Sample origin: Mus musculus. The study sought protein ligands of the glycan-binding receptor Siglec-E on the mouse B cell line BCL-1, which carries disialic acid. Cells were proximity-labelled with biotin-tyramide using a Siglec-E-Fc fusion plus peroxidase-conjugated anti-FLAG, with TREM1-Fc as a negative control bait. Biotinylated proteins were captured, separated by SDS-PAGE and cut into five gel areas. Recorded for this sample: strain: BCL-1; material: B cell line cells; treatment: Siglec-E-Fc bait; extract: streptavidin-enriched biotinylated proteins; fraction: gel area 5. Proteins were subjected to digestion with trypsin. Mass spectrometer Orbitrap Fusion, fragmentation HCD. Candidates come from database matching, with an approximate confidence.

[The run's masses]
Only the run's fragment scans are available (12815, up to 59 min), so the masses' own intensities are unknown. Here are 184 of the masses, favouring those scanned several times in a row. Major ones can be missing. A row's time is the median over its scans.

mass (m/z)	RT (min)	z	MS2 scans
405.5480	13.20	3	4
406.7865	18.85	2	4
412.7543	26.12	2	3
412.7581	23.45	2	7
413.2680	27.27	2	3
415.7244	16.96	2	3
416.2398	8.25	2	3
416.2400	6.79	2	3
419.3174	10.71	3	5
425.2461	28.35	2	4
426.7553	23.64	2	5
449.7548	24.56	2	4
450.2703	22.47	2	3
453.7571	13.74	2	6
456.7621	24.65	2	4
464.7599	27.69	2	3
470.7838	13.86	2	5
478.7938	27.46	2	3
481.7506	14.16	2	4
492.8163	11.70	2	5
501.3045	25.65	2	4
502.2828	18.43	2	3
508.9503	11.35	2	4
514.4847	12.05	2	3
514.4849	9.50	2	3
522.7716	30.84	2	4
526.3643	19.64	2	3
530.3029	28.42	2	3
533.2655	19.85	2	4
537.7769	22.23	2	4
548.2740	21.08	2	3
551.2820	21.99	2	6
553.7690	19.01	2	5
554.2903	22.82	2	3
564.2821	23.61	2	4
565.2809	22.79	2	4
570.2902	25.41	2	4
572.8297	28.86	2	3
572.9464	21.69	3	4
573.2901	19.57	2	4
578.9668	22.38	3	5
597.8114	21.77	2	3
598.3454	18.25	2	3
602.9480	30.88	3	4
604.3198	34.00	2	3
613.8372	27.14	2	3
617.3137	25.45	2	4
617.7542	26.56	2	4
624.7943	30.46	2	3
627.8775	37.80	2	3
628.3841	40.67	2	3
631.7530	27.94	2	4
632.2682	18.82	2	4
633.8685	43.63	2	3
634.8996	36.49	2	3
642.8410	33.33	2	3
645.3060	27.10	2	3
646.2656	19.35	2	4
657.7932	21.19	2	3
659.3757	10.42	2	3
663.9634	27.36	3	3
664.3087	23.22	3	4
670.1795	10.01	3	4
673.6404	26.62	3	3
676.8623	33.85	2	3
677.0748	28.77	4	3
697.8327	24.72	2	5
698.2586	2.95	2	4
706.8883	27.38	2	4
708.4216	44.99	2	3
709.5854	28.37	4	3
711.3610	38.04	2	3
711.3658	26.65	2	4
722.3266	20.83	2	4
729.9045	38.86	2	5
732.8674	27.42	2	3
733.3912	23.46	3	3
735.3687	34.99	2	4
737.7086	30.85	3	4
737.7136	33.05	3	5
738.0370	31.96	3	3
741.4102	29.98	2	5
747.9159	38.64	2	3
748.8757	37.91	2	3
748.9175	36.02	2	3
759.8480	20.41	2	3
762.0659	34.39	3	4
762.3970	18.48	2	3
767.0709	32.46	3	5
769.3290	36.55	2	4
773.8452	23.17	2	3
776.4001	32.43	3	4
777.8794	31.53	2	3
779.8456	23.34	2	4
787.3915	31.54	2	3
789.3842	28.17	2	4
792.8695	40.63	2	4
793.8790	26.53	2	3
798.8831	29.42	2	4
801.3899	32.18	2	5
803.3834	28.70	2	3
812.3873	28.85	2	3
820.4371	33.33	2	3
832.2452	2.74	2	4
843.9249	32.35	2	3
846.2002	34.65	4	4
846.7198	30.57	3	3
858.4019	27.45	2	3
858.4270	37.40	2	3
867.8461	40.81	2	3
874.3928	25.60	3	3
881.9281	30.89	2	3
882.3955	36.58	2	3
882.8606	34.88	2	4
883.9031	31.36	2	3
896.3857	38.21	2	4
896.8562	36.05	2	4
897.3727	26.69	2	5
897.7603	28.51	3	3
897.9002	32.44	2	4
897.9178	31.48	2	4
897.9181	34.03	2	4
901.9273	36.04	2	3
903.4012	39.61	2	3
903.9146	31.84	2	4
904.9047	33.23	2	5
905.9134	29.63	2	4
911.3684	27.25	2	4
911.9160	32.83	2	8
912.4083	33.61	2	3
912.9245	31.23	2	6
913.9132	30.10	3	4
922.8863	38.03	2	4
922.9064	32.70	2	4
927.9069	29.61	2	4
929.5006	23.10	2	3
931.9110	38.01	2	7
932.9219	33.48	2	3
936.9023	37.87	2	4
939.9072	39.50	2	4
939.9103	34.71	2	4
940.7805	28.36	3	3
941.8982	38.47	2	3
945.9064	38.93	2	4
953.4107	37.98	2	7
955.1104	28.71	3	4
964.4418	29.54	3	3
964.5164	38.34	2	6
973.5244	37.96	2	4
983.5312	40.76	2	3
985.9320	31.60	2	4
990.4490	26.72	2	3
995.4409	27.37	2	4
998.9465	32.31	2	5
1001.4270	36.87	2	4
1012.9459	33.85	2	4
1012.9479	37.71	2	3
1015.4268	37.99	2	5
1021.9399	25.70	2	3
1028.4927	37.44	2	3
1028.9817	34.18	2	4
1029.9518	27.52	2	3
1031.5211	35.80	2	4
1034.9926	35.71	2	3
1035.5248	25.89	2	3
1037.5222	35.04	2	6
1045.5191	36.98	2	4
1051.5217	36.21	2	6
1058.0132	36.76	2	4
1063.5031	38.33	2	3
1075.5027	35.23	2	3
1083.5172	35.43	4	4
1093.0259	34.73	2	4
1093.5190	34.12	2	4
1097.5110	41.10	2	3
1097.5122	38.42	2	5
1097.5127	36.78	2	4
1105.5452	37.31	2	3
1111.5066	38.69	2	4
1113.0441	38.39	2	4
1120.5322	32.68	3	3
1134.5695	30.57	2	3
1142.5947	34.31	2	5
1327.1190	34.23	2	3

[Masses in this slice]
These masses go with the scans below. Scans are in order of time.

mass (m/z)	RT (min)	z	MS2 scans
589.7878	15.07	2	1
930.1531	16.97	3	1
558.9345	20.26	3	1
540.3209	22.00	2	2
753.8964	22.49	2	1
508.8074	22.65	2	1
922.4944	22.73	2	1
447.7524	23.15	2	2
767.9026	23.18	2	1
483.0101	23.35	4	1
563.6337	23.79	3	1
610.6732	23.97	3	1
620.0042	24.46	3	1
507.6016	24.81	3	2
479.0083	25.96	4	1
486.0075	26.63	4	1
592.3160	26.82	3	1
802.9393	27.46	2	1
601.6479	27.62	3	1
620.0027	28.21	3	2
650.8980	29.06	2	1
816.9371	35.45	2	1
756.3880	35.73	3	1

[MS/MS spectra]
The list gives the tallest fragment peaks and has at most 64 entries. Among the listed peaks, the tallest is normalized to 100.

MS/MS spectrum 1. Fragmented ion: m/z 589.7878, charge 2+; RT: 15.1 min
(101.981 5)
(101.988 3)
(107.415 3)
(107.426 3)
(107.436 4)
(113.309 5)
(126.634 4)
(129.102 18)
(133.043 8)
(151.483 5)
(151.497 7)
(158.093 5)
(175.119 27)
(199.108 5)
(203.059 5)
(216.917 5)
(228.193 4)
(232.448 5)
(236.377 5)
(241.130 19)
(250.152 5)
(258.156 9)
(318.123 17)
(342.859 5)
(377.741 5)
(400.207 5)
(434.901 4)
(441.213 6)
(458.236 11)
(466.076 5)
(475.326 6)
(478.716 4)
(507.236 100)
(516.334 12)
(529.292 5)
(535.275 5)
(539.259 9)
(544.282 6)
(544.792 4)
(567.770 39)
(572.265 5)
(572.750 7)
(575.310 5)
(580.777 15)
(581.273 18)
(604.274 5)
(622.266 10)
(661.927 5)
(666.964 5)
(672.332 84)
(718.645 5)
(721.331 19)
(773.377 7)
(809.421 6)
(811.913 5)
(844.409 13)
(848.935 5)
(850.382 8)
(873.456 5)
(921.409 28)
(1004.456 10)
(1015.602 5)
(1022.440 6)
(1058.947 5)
Putative peptide: TRAEVDTAC(cam)R
Confidence in the match: 0.99
Assigned peaks: y1 = 175.119 | y4 = 507.236 | y5 = 622.266 | y6 = 721.331 | y8 = 921.409 | y9^2 = 539.259 | b2 = 258.156 | b4 = 458.236 | b6 = 672.332 | b7 = 773.377 | b8 = 844.409 | b9 = 1004.456 | y1-NH3 = 158.093 | y2-NH3 = 318.123 | b2-NH3 = 241.130 | b4-NH3 = 441.213 | precursor-H2O^2 = 580.777 | precursor-NH3^2 = 581.273 | C(cam) immonium = 133.043

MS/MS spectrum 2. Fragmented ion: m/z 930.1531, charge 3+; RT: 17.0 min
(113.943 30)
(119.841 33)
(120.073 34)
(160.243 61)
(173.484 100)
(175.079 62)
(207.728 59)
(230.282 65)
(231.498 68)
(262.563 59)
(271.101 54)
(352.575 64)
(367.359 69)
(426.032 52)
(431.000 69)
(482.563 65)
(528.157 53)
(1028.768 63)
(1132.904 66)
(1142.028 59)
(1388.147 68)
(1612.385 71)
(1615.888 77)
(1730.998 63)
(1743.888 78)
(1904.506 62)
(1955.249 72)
Putative peptide: no reliable match

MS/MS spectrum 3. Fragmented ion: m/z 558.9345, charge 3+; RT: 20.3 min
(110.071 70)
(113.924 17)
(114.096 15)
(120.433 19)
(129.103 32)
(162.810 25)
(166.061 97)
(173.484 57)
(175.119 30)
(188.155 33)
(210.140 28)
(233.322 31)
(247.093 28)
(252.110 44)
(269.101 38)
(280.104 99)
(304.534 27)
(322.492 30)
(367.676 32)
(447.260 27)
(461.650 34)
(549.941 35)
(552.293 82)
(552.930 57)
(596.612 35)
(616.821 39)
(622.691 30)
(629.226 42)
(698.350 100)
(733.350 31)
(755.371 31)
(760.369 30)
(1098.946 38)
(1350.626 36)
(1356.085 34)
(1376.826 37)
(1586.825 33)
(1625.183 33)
Putative peptide: (fo)-HNYEGPETSTSLRR
Confidence in the match: 0.35
Runners-up: another sequence or form - 0.65
Assigned peaks: y1 = 175.119 | y10^2 = 552.293 | y11^2 = 616.821 | y12^2 = 698.350 | y13^2 = 755.371 | b1 = 166.061 | b2 = 280.104 | b5 = 629.226 | a2 = 252.110 | precursor-H2O^3 = 552.930 | H immonium = 110.071

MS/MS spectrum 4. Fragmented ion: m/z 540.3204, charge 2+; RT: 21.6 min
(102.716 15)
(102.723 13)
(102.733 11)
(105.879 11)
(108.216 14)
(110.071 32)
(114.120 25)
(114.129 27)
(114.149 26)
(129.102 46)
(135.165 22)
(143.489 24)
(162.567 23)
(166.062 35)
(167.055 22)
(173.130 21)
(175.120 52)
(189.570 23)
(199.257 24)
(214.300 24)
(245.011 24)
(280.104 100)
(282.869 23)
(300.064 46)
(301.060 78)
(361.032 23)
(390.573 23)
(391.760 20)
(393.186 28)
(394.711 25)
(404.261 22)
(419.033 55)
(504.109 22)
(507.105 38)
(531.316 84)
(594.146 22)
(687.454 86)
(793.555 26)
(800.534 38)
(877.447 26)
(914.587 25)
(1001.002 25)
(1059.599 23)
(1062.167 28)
Putative peptide: (fo)-HNLGILTKR
Confidence in the match: 0.45
Runners-up: (fo)-HNLGLLTKR - 0.45
These differ only by I and L, which have the same mass.
Assigned peaks (first sequence): y1 = 175.120 | y3 = 404.261 | y6 = 687.454 | y7 = 800.534 | y8 = 914.587 | b1 = 166.062 | b2 = 280.104 | b3 = 393.186 | y7-H2O^2 = 391.760 | precursor-H2O^2 = 531.316 | H immonium = 110.071

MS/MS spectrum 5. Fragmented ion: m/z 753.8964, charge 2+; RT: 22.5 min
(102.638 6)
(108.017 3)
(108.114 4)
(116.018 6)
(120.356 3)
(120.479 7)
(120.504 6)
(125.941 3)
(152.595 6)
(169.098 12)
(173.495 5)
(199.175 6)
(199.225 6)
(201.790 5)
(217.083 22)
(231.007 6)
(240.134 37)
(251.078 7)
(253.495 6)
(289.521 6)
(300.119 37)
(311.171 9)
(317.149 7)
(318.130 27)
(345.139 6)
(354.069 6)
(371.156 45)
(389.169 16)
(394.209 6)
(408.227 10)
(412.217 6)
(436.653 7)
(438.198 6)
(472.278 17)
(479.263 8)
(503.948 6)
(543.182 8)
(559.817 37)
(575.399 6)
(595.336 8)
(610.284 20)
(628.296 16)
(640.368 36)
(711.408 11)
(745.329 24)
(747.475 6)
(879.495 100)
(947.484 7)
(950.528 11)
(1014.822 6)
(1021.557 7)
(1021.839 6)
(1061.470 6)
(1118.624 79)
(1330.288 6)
Putative peptide: SETAPAAPAAPAPVEK
Confidence in the match: 0.99
Assigned peaks: y4 = 472.278 | y6 = 640.368 | y7 = 711.408 | y9 = 879.495 | y10 = 950.528 | y11 = 1021.557 | y12 = 1118.624 | y12^2 = 559.817 | y13^2 = 595.336 | b2 = 217.083 | b3 = 318.130 | b4 = 389.169 | b7 = 628.296 | b3-H2O = 300.119 | b4-H2O = 371.156 | b7-H2O = 610.284 | AP internal = 169.098 | APA internal = 240.134 | APAA internal = 311.171 | PAAPA internal = 408.227 | PAAPAA internal = 479.263

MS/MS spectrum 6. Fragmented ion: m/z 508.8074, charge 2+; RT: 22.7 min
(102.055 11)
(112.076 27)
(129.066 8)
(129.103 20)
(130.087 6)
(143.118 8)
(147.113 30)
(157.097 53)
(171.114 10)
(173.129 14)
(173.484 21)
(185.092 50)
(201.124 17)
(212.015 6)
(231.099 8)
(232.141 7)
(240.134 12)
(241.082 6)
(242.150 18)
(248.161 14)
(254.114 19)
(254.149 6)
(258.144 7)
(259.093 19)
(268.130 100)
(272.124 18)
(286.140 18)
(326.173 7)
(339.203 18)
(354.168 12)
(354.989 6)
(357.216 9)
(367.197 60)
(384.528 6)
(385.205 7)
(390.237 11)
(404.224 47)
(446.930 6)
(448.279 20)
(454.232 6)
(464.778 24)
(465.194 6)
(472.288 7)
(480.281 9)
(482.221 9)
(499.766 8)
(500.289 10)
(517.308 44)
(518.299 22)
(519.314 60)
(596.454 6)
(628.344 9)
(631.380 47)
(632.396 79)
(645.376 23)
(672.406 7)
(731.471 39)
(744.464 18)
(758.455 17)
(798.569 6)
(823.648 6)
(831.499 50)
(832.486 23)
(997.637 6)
Putative peptide: EK(fo)VLATVTK
Confidence in the match: 0.85
Runners-up: (fo)-EKVLATVTK - 0.05
The peaks do not settle the modification site.
Assigned peaks (first sequence): y1 = 147.113 | y2 = 248.161 | y4 = 448.279 | y5 = 519.314 | y6 = 632.396 | y7 = 731.471 | b2 = 286.140 | b3 = 385.205 | y1-H2O = 129.103 | y1-NH3 = 130.087 | b2-H2O = 268.130 | b3-H2O = 367.197 | b4-H2O = 480.281 | a1 = 102.055 | a2 = 258.144 | a3 = 357.216 | precursor-NH3^2 = 500.289

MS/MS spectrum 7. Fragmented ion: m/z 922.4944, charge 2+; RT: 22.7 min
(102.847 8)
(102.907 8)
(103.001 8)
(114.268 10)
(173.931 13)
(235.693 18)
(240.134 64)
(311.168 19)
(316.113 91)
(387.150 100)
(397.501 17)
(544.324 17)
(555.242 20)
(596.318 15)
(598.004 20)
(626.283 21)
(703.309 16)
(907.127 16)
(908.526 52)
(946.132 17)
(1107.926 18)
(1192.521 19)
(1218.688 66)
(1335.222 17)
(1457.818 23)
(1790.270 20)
Putative peptide: (fo)-SEAAPAAPAAAPPAEKAPAK
Confidence in the match: 0.30
Runners-up: S(fo)EAAPAAPAAAPPAEKAPAK - 0.10; another sequence or form - 0.60
The peaks do not settle the modification site.
Assigned peaks (first sequence): y9 = 908.526 | y13 = 1218.688 | y16 = 1457.818 | b3 = 316.113 | b4 = 387.150 | b6 = 555.242 | b7 = 626.283 | AAP internal = 240.134

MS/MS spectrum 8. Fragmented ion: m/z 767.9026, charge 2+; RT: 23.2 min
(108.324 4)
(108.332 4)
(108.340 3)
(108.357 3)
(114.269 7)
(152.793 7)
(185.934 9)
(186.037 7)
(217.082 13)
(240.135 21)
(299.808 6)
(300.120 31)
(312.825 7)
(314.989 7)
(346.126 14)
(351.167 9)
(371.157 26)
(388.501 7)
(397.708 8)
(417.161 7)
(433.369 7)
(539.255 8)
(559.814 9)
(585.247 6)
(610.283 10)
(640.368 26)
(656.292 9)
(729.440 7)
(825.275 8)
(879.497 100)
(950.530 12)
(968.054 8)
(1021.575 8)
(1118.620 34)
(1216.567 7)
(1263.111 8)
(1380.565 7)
Putative peptide: SET(fo)APAAPAAPAPVEK
Confidence in the match: 0.35
Runners-up: another sequence or form - 0.65
Assigned peaks: y6 = 640.368 | y9 = 879.497 | y10 = 950.530 | y11 = 1021.575 | y12 = 1118.620 | y12^2 = 559.814 | b2 = 217.082 | b3 = 346.126 | b4 = 417.161 | b6 = 585.247 | b7 = 656.292 | APA internal = 240.135

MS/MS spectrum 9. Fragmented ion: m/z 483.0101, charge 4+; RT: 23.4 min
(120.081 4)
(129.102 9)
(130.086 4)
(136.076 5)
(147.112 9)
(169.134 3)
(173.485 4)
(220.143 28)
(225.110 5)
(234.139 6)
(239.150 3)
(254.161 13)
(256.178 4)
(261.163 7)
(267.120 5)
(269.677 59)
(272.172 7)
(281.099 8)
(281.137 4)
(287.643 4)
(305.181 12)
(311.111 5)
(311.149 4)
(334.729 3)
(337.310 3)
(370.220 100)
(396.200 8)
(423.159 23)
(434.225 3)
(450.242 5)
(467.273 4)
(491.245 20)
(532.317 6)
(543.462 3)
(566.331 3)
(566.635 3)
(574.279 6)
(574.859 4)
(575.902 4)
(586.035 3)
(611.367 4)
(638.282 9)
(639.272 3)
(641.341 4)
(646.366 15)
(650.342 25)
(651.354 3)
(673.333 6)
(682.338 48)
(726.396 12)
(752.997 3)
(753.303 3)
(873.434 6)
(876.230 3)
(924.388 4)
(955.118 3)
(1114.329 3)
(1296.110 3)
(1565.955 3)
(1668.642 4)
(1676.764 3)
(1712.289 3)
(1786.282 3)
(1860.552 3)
Putative peptide: VRNPVPRPFLDM(ox)GEGTK
Confidence in the match: 0.99
Assigned peaks: y1 = 147.112 | y3 = 305.181 | y4 = 434.225 | y5 = 491.245 | y6 = 638.282 | y7 = 753.303 | y12^2 = 682.338 | b2 = 256.178 | b3 = 370.220 | b4 = 467.273 | b4^2 = 234.139 | b9^2 = 532.317 | b11^2 = 646.366 | y1-H2O = 129.102 | y1-NH3 = 130.086 | y6-CH4SO = 574.279 | y12-CH4SO^2 = 650.342 | y12-H2O^2 = 673.333 | b2-NH3 = 239.150 | b2-NH3^2 = 120.081 | b4-NH3 = 450.242 | PR internal = 254.161 | PRPFL internal = 611.367 | PRPFLD internal = 726.396

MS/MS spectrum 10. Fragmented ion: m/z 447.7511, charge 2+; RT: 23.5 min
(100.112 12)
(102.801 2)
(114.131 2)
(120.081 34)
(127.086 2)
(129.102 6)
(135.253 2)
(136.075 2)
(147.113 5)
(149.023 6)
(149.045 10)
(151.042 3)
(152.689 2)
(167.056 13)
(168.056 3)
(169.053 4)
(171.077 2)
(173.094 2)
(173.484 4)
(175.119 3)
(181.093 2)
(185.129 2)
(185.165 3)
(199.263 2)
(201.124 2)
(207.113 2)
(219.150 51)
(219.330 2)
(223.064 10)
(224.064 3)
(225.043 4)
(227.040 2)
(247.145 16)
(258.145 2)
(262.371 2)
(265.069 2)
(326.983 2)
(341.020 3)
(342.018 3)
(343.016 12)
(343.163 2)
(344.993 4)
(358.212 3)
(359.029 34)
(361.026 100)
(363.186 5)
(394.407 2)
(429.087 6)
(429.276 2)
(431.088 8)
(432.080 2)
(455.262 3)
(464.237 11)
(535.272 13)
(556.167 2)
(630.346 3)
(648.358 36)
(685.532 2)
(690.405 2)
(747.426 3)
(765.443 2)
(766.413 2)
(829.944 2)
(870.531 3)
Putative peptide: FVIATST(fo)K
Confidence in the match: 0.75
Runners-up: FVIATS(fo)TK - 0.15
The peaks do not settle the modification site.
Assigned peaks (first sequence): y1 = 147.113 | y3 = 363.186 | y4 = 464.237 | y5 = 535.272 | y6 = 648.358 | y7 = 747.426 | b2 = 247.145 | y1-H2O = 129.102 | y2-H2O = 258.145 | y6-H2O = 630.346 | a2 = 219.150 | F immonium = 120.081

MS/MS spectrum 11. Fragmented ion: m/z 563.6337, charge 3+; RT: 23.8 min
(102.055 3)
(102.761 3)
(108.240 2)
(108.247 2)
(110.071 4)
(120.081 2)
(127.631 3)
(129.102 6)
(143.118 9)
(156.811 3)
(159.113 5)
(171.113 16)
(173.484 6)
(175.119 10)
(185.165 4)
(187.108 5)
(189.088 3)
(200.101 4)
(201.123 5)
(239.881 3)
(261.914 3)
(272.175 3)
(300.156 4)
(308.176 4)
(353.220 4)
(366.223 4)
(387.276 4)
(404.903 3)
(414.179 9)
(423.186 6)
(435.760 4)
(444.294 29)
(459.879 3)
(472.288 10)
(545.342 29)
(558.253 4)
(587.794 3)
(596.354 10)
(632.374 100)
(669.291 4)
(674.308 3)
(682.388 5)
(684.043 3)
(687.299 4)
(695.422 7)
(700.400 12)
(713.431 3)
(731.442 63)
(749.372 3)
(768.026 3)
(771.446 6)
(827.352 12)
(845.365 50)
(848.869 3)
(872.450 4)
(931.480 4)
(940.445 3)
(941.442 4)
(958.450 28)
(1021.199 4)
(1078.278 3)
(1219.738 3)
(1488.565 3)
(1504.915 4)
Putative peptide: NGKEEETGIVSTGLVR
Confidence in the match: 0.99
Assigned peaks: y1 = 175.119 | y3 = 387.276 | y4 = 444.294 | y5 = 545.342 | y6 = 632.374 | y7 = 731.442 | y7^2 = 366.223 | b5 = 558.253 | b6 = 687.299 | b8 = 845.365 | b8^2 = 423.186 | b9 = 958.450 | y6-NH3^2 = 308.176 | y7-H2O = 713.431 | b6-H2O = 669.291 | b8-H2O = 827.352 | b8-H2O^2 = 414.179 | b9-H2O = 940.445 | b15-NH3^2 = 749.372 | a3 = 272.175 | GI-CO internal = 143.118 | VS-CO internal = 159.113 | GI internal = 171.113 | VS internal = 187.108 | ST internal = 189.088 | E immonium = 102.055 | b9-H2O iso1 = 941.442

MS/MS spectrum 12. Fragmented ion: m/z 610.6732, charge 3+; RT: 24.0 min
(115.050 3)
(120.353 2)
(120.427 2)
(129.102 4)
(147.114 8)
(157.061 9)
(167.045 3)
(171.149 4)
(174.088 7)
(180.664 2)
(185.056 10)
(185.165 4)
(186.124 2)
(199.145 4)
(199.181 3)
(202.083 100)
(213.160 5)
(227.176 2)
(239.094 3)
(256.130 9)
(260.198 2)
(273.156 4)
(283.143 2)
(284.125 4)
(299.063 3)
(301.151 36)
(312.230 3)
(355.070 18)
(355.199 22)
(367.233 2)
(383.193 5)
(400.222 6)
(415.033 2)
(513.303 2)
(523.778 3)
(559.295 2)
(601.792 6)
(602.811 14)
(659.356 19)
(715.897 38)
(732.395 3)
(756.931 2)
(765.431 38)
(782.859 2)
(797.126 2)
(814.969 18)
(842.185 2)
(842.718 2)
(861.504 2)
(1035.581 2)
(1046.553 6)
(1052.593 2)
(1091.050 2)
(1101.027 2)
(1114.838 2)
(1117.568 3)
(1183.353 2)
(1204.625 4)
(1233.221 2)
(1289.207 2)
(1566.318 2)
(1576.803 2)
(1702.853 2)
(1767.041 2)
Putative peptide: SNVVLLSAGEKNEQTIK
Confidence in the match: 0.99
Assigned peaks: y1 = 147.114 | y2 = 260.198 | y6 = 732.395 | y9 = 1046.553 | y9^2 = 523.778 | y10 = 1117.568 | y10^2 = 559.295 | y11 = 1204.625 | y11^2 = 602.811 | y12^2 = 659.356 | y13^2 = 715.897 | y14^2 = 765.431 | y15^2 = 814.969 | b2 = 202.083 | b3 = 301.151 | b4 = 400.222 | b5 = 513.303 | y1-H2O = 129.102 | y14-NH3^2 = 756.931 | b2-NH3 = 185.056 | b3-H2O = 283.143 | b3-NH3 = 284.125 | b4-NH3 = 383.193 | a2 = 174.088 | a3 = 273.156 | VV-CO internal = 171.149 | VL-CO internal = 185.165 | VV internal = 199.145 | LL-CO internal = 199.181 | VL internal = 213.160 | LL internal = 227.176 | VVL internal = 312.230

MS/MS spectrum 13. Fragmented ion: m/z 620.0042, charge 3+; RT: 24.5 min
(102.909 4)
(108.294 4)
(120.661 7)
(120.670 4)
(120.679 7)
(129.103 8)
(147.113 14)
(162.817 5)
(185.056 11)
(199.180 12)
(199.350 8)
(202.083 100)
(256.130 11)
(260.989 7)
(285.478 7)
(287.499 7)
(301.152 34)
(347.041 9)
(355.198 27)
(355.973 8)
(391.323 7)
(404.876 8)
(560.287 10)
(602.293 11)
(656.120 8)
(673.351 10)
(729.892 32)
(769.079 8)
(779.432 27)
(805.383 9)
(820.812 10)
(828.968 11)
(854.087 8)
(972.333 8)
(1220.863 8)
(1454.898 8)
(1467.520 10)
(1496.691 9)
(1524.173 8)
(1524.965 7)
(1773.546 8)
Putative peptide: SNVVLLS(fo)AGEKNEQTIK
Confidence in the match: 0.20
Runners-up: SNVVLLSAGEKNEQT(fo)IK - 0.15; another sequence or form - 0.65
The peaks do not settle the modification site.
Assigned peaks (first sequence): y1 = 147.113 | y12^2 = 673.351 | y13^2 = 729.892 | y14^2 = 779.432 | y15^2 = 828.968 | b2 = 202.083 | b3 = 301.152 | y1-H2O = 129.103 | b2-NH3 = 185.056

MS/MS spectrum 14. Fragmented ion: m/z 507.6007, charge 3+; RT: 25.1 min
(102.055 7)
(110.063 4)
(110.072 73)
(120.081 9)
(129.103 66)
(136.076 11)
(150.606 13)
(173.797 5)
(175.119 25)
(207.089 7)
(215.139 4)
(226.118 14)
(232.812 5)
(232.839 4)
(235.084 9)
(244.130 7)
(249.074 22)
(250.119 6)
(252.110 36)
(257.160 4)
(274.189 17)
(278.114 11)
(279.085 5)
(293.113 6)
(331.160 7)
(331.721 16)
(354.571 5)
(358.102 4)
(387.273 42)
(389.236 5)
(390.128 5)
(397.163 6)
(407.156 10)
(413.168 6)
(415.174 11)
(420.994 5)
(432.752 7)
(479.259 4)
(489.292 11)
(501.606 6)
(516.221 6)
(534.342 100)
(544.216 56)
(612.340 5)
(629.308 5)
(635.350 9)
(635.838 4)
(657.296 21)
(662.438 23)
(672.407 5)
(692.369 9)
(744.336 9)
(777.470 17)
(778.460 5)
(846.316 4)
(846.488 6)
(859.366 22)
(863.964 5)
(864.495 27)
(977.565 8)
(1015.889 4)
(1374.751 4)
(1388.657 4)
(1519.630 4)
Putative peptide: HNYEISDKFLVR
Confidence in the match: 0.99
Assigned peaks: y1 = 175.119 | y2 = 274.189 | y3 = 387.273 | y4 = 534.342 | y5 = 662.438 | y5^2 = 331.721 | y6 = 777.470 | y6^2 = 389.236 | y7 = 864.495 | y7^2 = 432.752 | y8^2 = 489.292 | y10^2 = 635.350 | y11^2 = 692.369 | b2 = 252.110 | b3 = 415.174 | b4 = 544.216 | b5 = 657.296 | b6 = 744.336 | b7 = 859.366 | y2-NH3 = 257.160 | y7-H2O = 846.488 | b2-NH3 = 235.084 | b3-H2O = 397.163 | a4 = 516.221 | a5 = 629.308 | DK internal = 244.130 | NY-CO internal = 250.119 | NY internal = 278.114 | YE internal = 293.113 | SDK internal = 331.160 | NYE internal = 407.156 | E immonium = 102.055 | H immonium = 110.072 | F immonium = 120.081 | Y immonium = 136.076

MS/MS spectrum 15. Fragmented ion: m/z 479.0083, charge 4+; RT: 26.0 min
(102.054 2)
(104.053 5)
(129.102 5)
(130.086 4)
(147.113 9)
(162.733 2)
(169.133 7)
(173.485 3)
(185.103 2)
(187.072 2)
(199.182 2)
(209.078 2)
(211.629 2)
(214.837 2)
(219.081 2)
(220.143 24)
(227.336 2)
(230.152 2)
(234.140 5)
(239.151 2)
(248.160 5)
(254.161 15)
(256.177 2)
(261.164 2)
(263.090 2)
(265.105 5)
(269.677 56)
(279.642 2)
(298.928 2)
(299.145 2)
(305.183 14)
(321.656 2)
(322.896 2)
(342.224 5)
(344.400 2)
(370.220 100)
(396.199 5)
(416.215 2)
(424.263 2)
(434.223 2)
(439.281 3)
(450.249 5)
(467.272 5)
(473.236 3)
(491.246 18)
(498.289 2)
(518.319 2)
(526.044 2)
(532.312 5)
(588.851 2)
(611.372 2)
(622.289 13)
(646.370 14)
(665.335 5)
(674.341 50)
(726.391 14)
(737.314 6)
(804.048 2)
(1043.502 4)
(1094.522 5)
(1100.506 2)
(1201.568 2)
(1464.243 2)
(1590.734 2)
Relative to scan 9, this peptide measures about 16.01 Da lighter. The peaks in common include scan 9's b4, b4^2, b9^2, b11^2, y1, y3, y4 and y5. Moved by the same mass, divided by the ion's charge: that scan's y6 to 622.289, y12^2 to 674.341.
Putative peptide: VRNPVPRPFLDMGEGTK
Confidence in the match: 0.99
Assigned peaks: y1 = 147.113 | y2 = 248.160 | y3 = 305.183 | y4 = 434.223 | y5 = 491.246 | y6 = 622.289 | y7 = 737.314 | y10 = 1094.522 | y12^2 = 674.341 | b2 = 256.177 | b3 = 370.220 | b4 = 467.272 | b4^2 = 234.140 | b9^2 = 532.312 | b10^2 = 588.851 | b11^2 = 646.370 | y1-H2O = 129.102 | y1-NH3 = 130.086 | y2-H2O = 230.152 | y4-H2O = 416.215 | y5-H2O = 473.236 | y12-H2O^2 = 665.335 | b2-NH3 = 239.151 | b4-NH3 = 450.249 | a3 = 342.224 | a4 = 439.281 | GE internal = 187.072 | PR internal = 254.161 | PRPFL internal = 611.372 | PRPFLD internal = 726.391 | E immonium = 102.054 | M immonium = 104.053

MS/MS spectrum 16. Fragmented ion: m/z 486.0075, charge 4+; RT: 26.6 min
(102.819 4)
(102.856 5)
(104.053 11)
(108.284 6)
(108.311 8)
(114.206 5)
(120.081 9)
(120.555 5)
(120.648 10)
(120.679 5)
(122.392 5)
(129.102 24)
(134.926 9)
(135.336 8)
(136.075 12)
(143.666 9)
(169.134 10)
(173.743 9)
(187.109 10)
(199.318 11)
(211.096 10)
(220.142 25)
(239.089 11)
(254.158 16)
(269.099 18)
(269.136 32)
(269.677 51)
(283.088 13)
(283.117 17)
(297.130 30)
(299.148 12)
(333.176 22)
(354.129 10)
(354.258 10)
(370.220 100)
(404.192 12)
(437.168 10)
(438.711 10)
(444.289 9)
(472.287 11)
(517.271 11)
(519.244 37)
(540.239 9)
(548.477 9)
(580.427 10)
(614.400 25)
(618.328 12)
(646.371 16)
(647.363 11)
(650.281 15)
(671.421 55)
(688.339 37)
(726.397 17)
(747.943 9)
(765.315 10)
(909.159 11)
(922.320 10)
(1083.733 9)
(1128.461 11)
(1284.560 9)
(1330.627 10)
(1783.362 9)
Putative peptide: VRNPVPRPFLDMGEGT(fo)K
Confidence in the match: 0.40
Runners-up: another sequence or form - 0.60
Assigned peaks: y3 = 333.176 | y5 = 519.244 | y6 = 650.281 | y7 = 765.315 | y12^2 = 688.339 | b3 = 370.220 | b11^2 = 646.371 | y1-H2O = 129.102 | b2-NH3^2 = 120.081 | PRPFLD internal = 726.397 | M immonium = 104.053

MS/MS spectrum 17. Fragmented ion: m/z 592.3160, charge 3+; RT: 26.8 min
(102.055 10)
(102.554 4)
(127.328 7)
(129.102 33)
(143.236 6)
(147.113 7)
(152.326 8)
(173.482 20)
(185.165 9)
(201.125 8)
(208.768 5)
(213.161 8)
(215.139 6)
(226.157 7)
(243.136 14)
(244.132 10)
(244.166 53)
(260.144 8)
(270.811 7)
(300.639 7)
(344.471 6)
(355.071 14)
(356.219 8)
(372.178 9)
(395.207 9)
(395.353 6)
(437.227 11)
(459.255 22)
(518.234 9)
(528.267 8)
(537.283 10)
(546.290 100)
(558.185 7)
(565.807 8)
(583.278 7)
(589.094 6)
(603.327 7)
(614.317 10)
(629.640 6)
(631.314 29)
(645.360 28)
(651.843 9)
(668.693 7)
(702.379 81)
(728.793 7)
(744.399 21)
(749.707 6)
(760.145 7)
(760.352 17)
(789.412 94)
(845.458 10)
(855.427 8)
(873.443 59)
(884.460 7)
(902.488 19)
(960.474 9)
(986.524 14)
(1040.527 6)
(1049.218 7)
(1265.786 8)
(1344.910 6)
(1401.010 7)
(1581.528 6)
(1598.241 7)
Putative peptide: MKEEIIELSGVSSQPK
Confidence in the match: 0.99
Assigned peaks: y1 = 147.113 | y2 = 244.166 | y4 = 459.255 | y5 = 546.290 | y6 = 645.360 | y7 = 702.379 | y8 = 789.412 | y8^2 = 395.207 | y9 = 902.488 | b2 = 260.144 | b4 = 518.234 | b5 = 631.314 | b6 = 744.399 | b7 = 873.443 | b7^2 = 437.227 | b8 = 986.524 | b9^2 = 537.283 | y1-H2O = 129.102 | y2-H2O = 226.157 | b7-H2O = 855.427 | LS internal = 201.125 | EI-CO internal = 215.139 | EI internal = 243.136 | SGV internal = 244.132 | EII internal = 356.219 | EEI internal = 372.178 | E immonium = 102.055

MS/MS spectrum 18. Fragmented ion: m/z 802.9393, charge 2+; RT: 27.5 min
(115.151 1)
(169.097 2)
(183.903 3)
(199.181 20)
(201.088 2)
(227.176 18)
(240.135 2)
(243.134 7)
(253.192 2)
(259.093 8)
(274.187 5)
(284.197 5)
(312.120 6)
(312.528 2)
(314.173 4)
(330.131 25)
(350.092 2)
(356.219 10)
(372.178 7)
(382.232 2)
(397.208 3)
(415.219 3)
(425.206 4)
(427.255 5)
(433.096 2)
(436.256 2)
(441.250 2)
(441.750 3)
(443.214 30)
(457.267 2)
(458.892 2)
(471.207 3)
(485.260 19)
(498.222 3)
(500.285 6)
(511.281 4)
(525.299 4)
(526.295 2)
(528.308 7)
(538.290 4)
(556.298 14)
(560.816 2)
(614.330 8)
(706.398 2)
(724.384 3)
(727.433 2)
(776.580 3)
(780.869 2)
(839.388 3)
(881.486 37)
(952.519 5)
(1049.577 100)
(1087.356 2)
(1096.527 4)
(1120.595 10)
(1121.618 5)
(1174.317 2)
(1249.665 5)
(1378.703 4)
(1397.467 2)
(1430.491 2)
Putative peptide: IIEEAPAPGINPEVR
Confidence in the match: 0.99
Assigned peaks: y2 = 274.187 | y4 = 500.285 | y5 = 614.330 | y8 = 881.486 | y8^2 = 441.250 | y9 = 952.519 | y10 = 1049.577 | y10^2 = 525.299 | y11 = 1120.595 | y11^2 = 560.816 | y12 = 1249.665 | y13 = 1378.703 | b2 = 227.176 | b3 = 356.219 | b4 = 485.260 | b5 = 556.298 | b7 = 724.384 | b5-H2O = 538.290 | a2 = 199.181 | a4 = 457.267 | a5 = 528.308 | AP internal = 169.097 | EA internal = 201.088 | APA internal = 240.135 | IE internal = 243.134 | EE internal = 259.093 | EEA-H2O internal = 312.120 | EEA internal = 330.131 | IEE internal = 372.178 | PAPGI internal = 436.256 | IEEA internal = 443.214

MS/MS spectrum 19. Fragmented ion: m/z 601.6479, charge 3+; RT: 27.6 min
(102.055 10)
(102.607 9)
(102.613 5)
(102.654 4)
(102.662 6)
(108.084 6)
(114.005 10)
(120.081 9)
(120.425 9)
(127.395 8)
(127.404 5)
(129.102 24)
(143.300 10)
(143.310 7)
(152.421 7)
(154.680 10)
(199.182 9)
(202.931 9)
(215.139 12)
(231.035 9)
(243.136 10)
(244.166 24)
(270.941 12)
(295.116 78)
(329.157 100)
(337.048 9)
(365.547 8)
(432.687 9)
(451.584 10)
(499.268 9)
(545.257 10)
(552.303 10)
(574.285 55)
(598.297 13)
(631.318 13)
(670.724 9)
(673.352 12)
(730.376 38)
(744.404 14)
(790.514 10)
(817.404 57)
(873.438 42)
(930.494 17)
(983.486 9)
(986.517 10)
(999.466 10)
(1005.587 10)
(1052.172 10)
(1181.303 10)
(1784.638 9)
Putative peptide: MKEEIIELSGVS(fo)SQPK
Confidence in the match: 0.45
Runners-up: MKEEIIELSGVSS(fo)QPK - 0.40
The peaks do not settle the modification site.
Assigned peaks (first sequence): y2 = 244.166 | y5 = 574.285 | y6 = 673.352 | y7 = 730.376 | y8 = 817.404 | y9 = 930.494 | b5 = 631.318 | b6 = 744.404 | b7 = 873.438 | b8 = 986.517 | y1-H2O = 129.102 | E immonium = 102.055

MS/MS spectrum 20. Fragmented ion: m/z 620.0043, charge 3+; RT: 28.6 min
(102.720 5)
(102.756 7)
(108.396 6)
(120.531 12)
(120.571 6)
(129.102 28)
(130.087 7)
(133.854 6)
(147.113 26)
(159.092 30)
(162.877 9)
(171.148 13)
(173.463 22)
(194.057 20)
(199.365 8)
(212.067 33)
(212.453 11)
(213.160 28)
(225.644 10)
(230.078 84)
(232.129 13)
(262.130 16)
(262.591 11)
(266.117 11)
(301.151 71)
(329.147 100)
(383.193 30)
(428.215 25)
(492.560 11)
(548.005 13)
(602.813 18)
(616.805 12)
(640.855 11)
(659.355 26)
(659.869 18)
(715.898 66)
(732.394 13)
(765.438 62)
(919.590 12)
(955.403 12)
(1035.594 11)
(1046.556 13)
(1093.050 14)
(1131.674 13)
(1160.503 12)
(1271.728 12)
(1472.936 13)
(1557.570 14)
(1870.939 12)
Compared with scan 12, the neutral mass is about 27.99 Da heavier. The peaks in common include scan 12's y1, y6, y9, y11^2, y12^2, y13^2 and y14^2. Shifted by that mass: that scan's b2 to 230.078, b3 to 329.147, b4 to 428.215.
Putative peptide: (fo)-SNVVLLSAGEKNEQTIK
Confidence in the match: 0.75
Runners-up: S(fo)NVVLLSAGEKNEQTIK - 0.10
The peaks do not settle the modification site.
Assigned peaks (first sequence): y1 = 147.113 | y6 = 732.394 | y9 = 1046.556 | y11^2 = 602.813 | y12^2 = 659.355 | y13^2 = 715.898 | y14^2 = 765.438 | b2 = 230.078 | b3 = 329.147 | b4 = 428.215 | y1-H2O = 129.102 | y1-NH3 = 130.087 | b2-H2O = 212.067 | a3 = 301.151 | VL internal = 213.160

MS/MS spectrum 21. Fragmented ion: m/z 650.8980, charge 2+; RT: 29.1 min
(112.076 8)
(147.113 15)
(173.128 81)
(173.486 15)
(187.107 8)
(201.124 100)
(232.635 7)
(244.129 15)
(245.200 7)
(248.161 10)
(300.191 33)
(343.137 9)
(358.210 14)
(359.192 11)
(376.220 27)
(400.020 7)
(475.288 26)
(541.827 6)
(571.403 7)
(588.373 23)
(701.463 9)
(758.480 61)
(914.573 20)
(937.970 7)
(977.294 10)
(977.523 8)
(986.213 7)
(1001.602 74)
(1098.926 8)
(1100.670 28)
Putative peptide: SLVSK(fo)GILVQTK
Confidence in the match: 0.90
Assigned peaks: y1 = 147.113 | y2 = 248.161 | y3 = 376.220 | y4 = 475.288 | y5 = 588.373 | y6 = 701.463 | y7 = 758.480 | y8 = 914.573 | y9 = 1001.602 | y10 = 1100.670 | b2 = 201.124 | b3 = 300.191 | y3-H2O = 358.210 | y3-NH3 = 359.192 | a2 = 173.128 | VS internal = 187.107 | SK(fo) internal = 244.129

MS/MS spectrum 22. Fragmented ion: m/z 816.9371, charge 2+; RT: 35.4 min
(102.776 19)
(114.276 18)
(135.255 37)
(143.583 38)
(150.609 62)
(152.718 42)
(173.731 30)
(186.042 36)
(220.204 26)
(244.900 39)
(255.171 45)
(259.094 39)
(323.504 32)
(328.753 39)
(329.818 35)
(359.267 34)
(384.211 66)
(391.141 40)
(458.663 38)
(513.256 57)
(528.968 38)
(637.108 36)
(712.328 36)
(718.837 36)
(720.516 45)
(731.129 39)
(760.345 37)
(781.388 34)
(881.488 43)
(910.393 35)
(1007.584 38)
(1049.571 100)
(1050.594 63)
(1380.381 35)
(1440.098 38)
Putative peptide: (fo)-IIEEAPAPGINPEVR
Confidence in the match: 0.40
Runners-up: another sequence or form - 0.60
Assigned peaks: y8 = 881.488 | y10 = 1049.571 | b2 = 255.171 | b3 = 384.211 | b4 = 513.256

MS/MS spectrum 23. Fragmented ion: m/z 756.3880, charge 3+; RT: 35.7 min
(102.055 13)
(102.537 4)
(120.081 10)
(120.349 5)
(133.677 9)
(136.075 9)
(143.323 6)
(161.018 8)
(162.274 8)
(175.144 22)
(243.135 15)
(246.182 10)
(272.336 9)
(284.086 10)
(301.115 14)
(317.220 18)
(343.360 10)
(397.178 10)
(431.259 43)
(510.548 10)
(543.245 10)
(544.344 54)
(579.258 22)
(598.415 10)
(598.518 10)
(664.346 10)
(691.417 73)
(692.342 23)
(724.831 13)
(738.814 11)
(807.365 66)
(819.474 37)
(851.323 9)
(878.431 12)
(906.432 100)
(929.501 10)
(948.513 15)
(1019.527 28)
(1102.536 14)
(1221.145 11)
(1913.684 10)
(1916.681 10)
Putative peptide: no confident match

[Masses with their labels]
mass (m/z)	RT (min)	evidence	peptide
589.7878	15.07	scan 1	TRAEVDTAC(cam)R
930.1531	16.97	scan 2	unassigned
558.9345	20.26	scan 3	(fo)-HNYEGPETSTSLRR (only a guess)
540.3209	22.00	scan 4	(fo)-HNLGILTKR (I or L uncertain)
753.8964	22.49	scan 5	SETAPAAPAAPAPVEK
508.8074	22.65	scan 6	EK(fo)VLATVTK (site uncertain)
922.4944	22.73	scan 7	(fo)-SEAAPAAPAAAPPAEKAPAK (only a guess)
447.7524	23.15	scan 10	FVIATST(fo)K (site uncertain)
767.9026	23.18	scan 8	SET(fo)APAAPAAPAPVEK (only a guess)
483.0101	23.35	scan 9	VRNPVPRPFLDM(ox)GEGTK
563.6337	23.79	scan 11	NGKEEETGIVSTGLVR
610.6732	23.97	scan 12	SNVVLLSAGEKNEQTIK
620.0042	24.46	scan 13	SNVVLLS(fo)AGEKNEQTIK (only a guess)
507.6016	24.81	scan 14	HNYEISDKFLVR
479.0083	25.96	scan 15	VRNPVPRPFLDMGEGTK
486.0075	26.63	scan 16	VRNPVPRPFLDMGEGT(fo)K (only a guess)
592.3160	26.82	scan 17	MKEEIIELSGVSSQPK
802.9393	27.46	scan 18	IIEEAPAPGINPEVR
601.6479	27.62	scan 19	MKEEIIELSGVS(fo)SQPK (site uncertain)
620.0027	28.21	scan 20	(fo)-SNVVLLSAGEKNEQTIK (site uncertain)
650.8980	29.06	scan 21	SLVSK(fo)GILVQTK
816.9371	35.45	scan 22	(fo)-IIEEAPAPGINPEVR (only a guess)
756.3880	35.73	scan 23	unassigned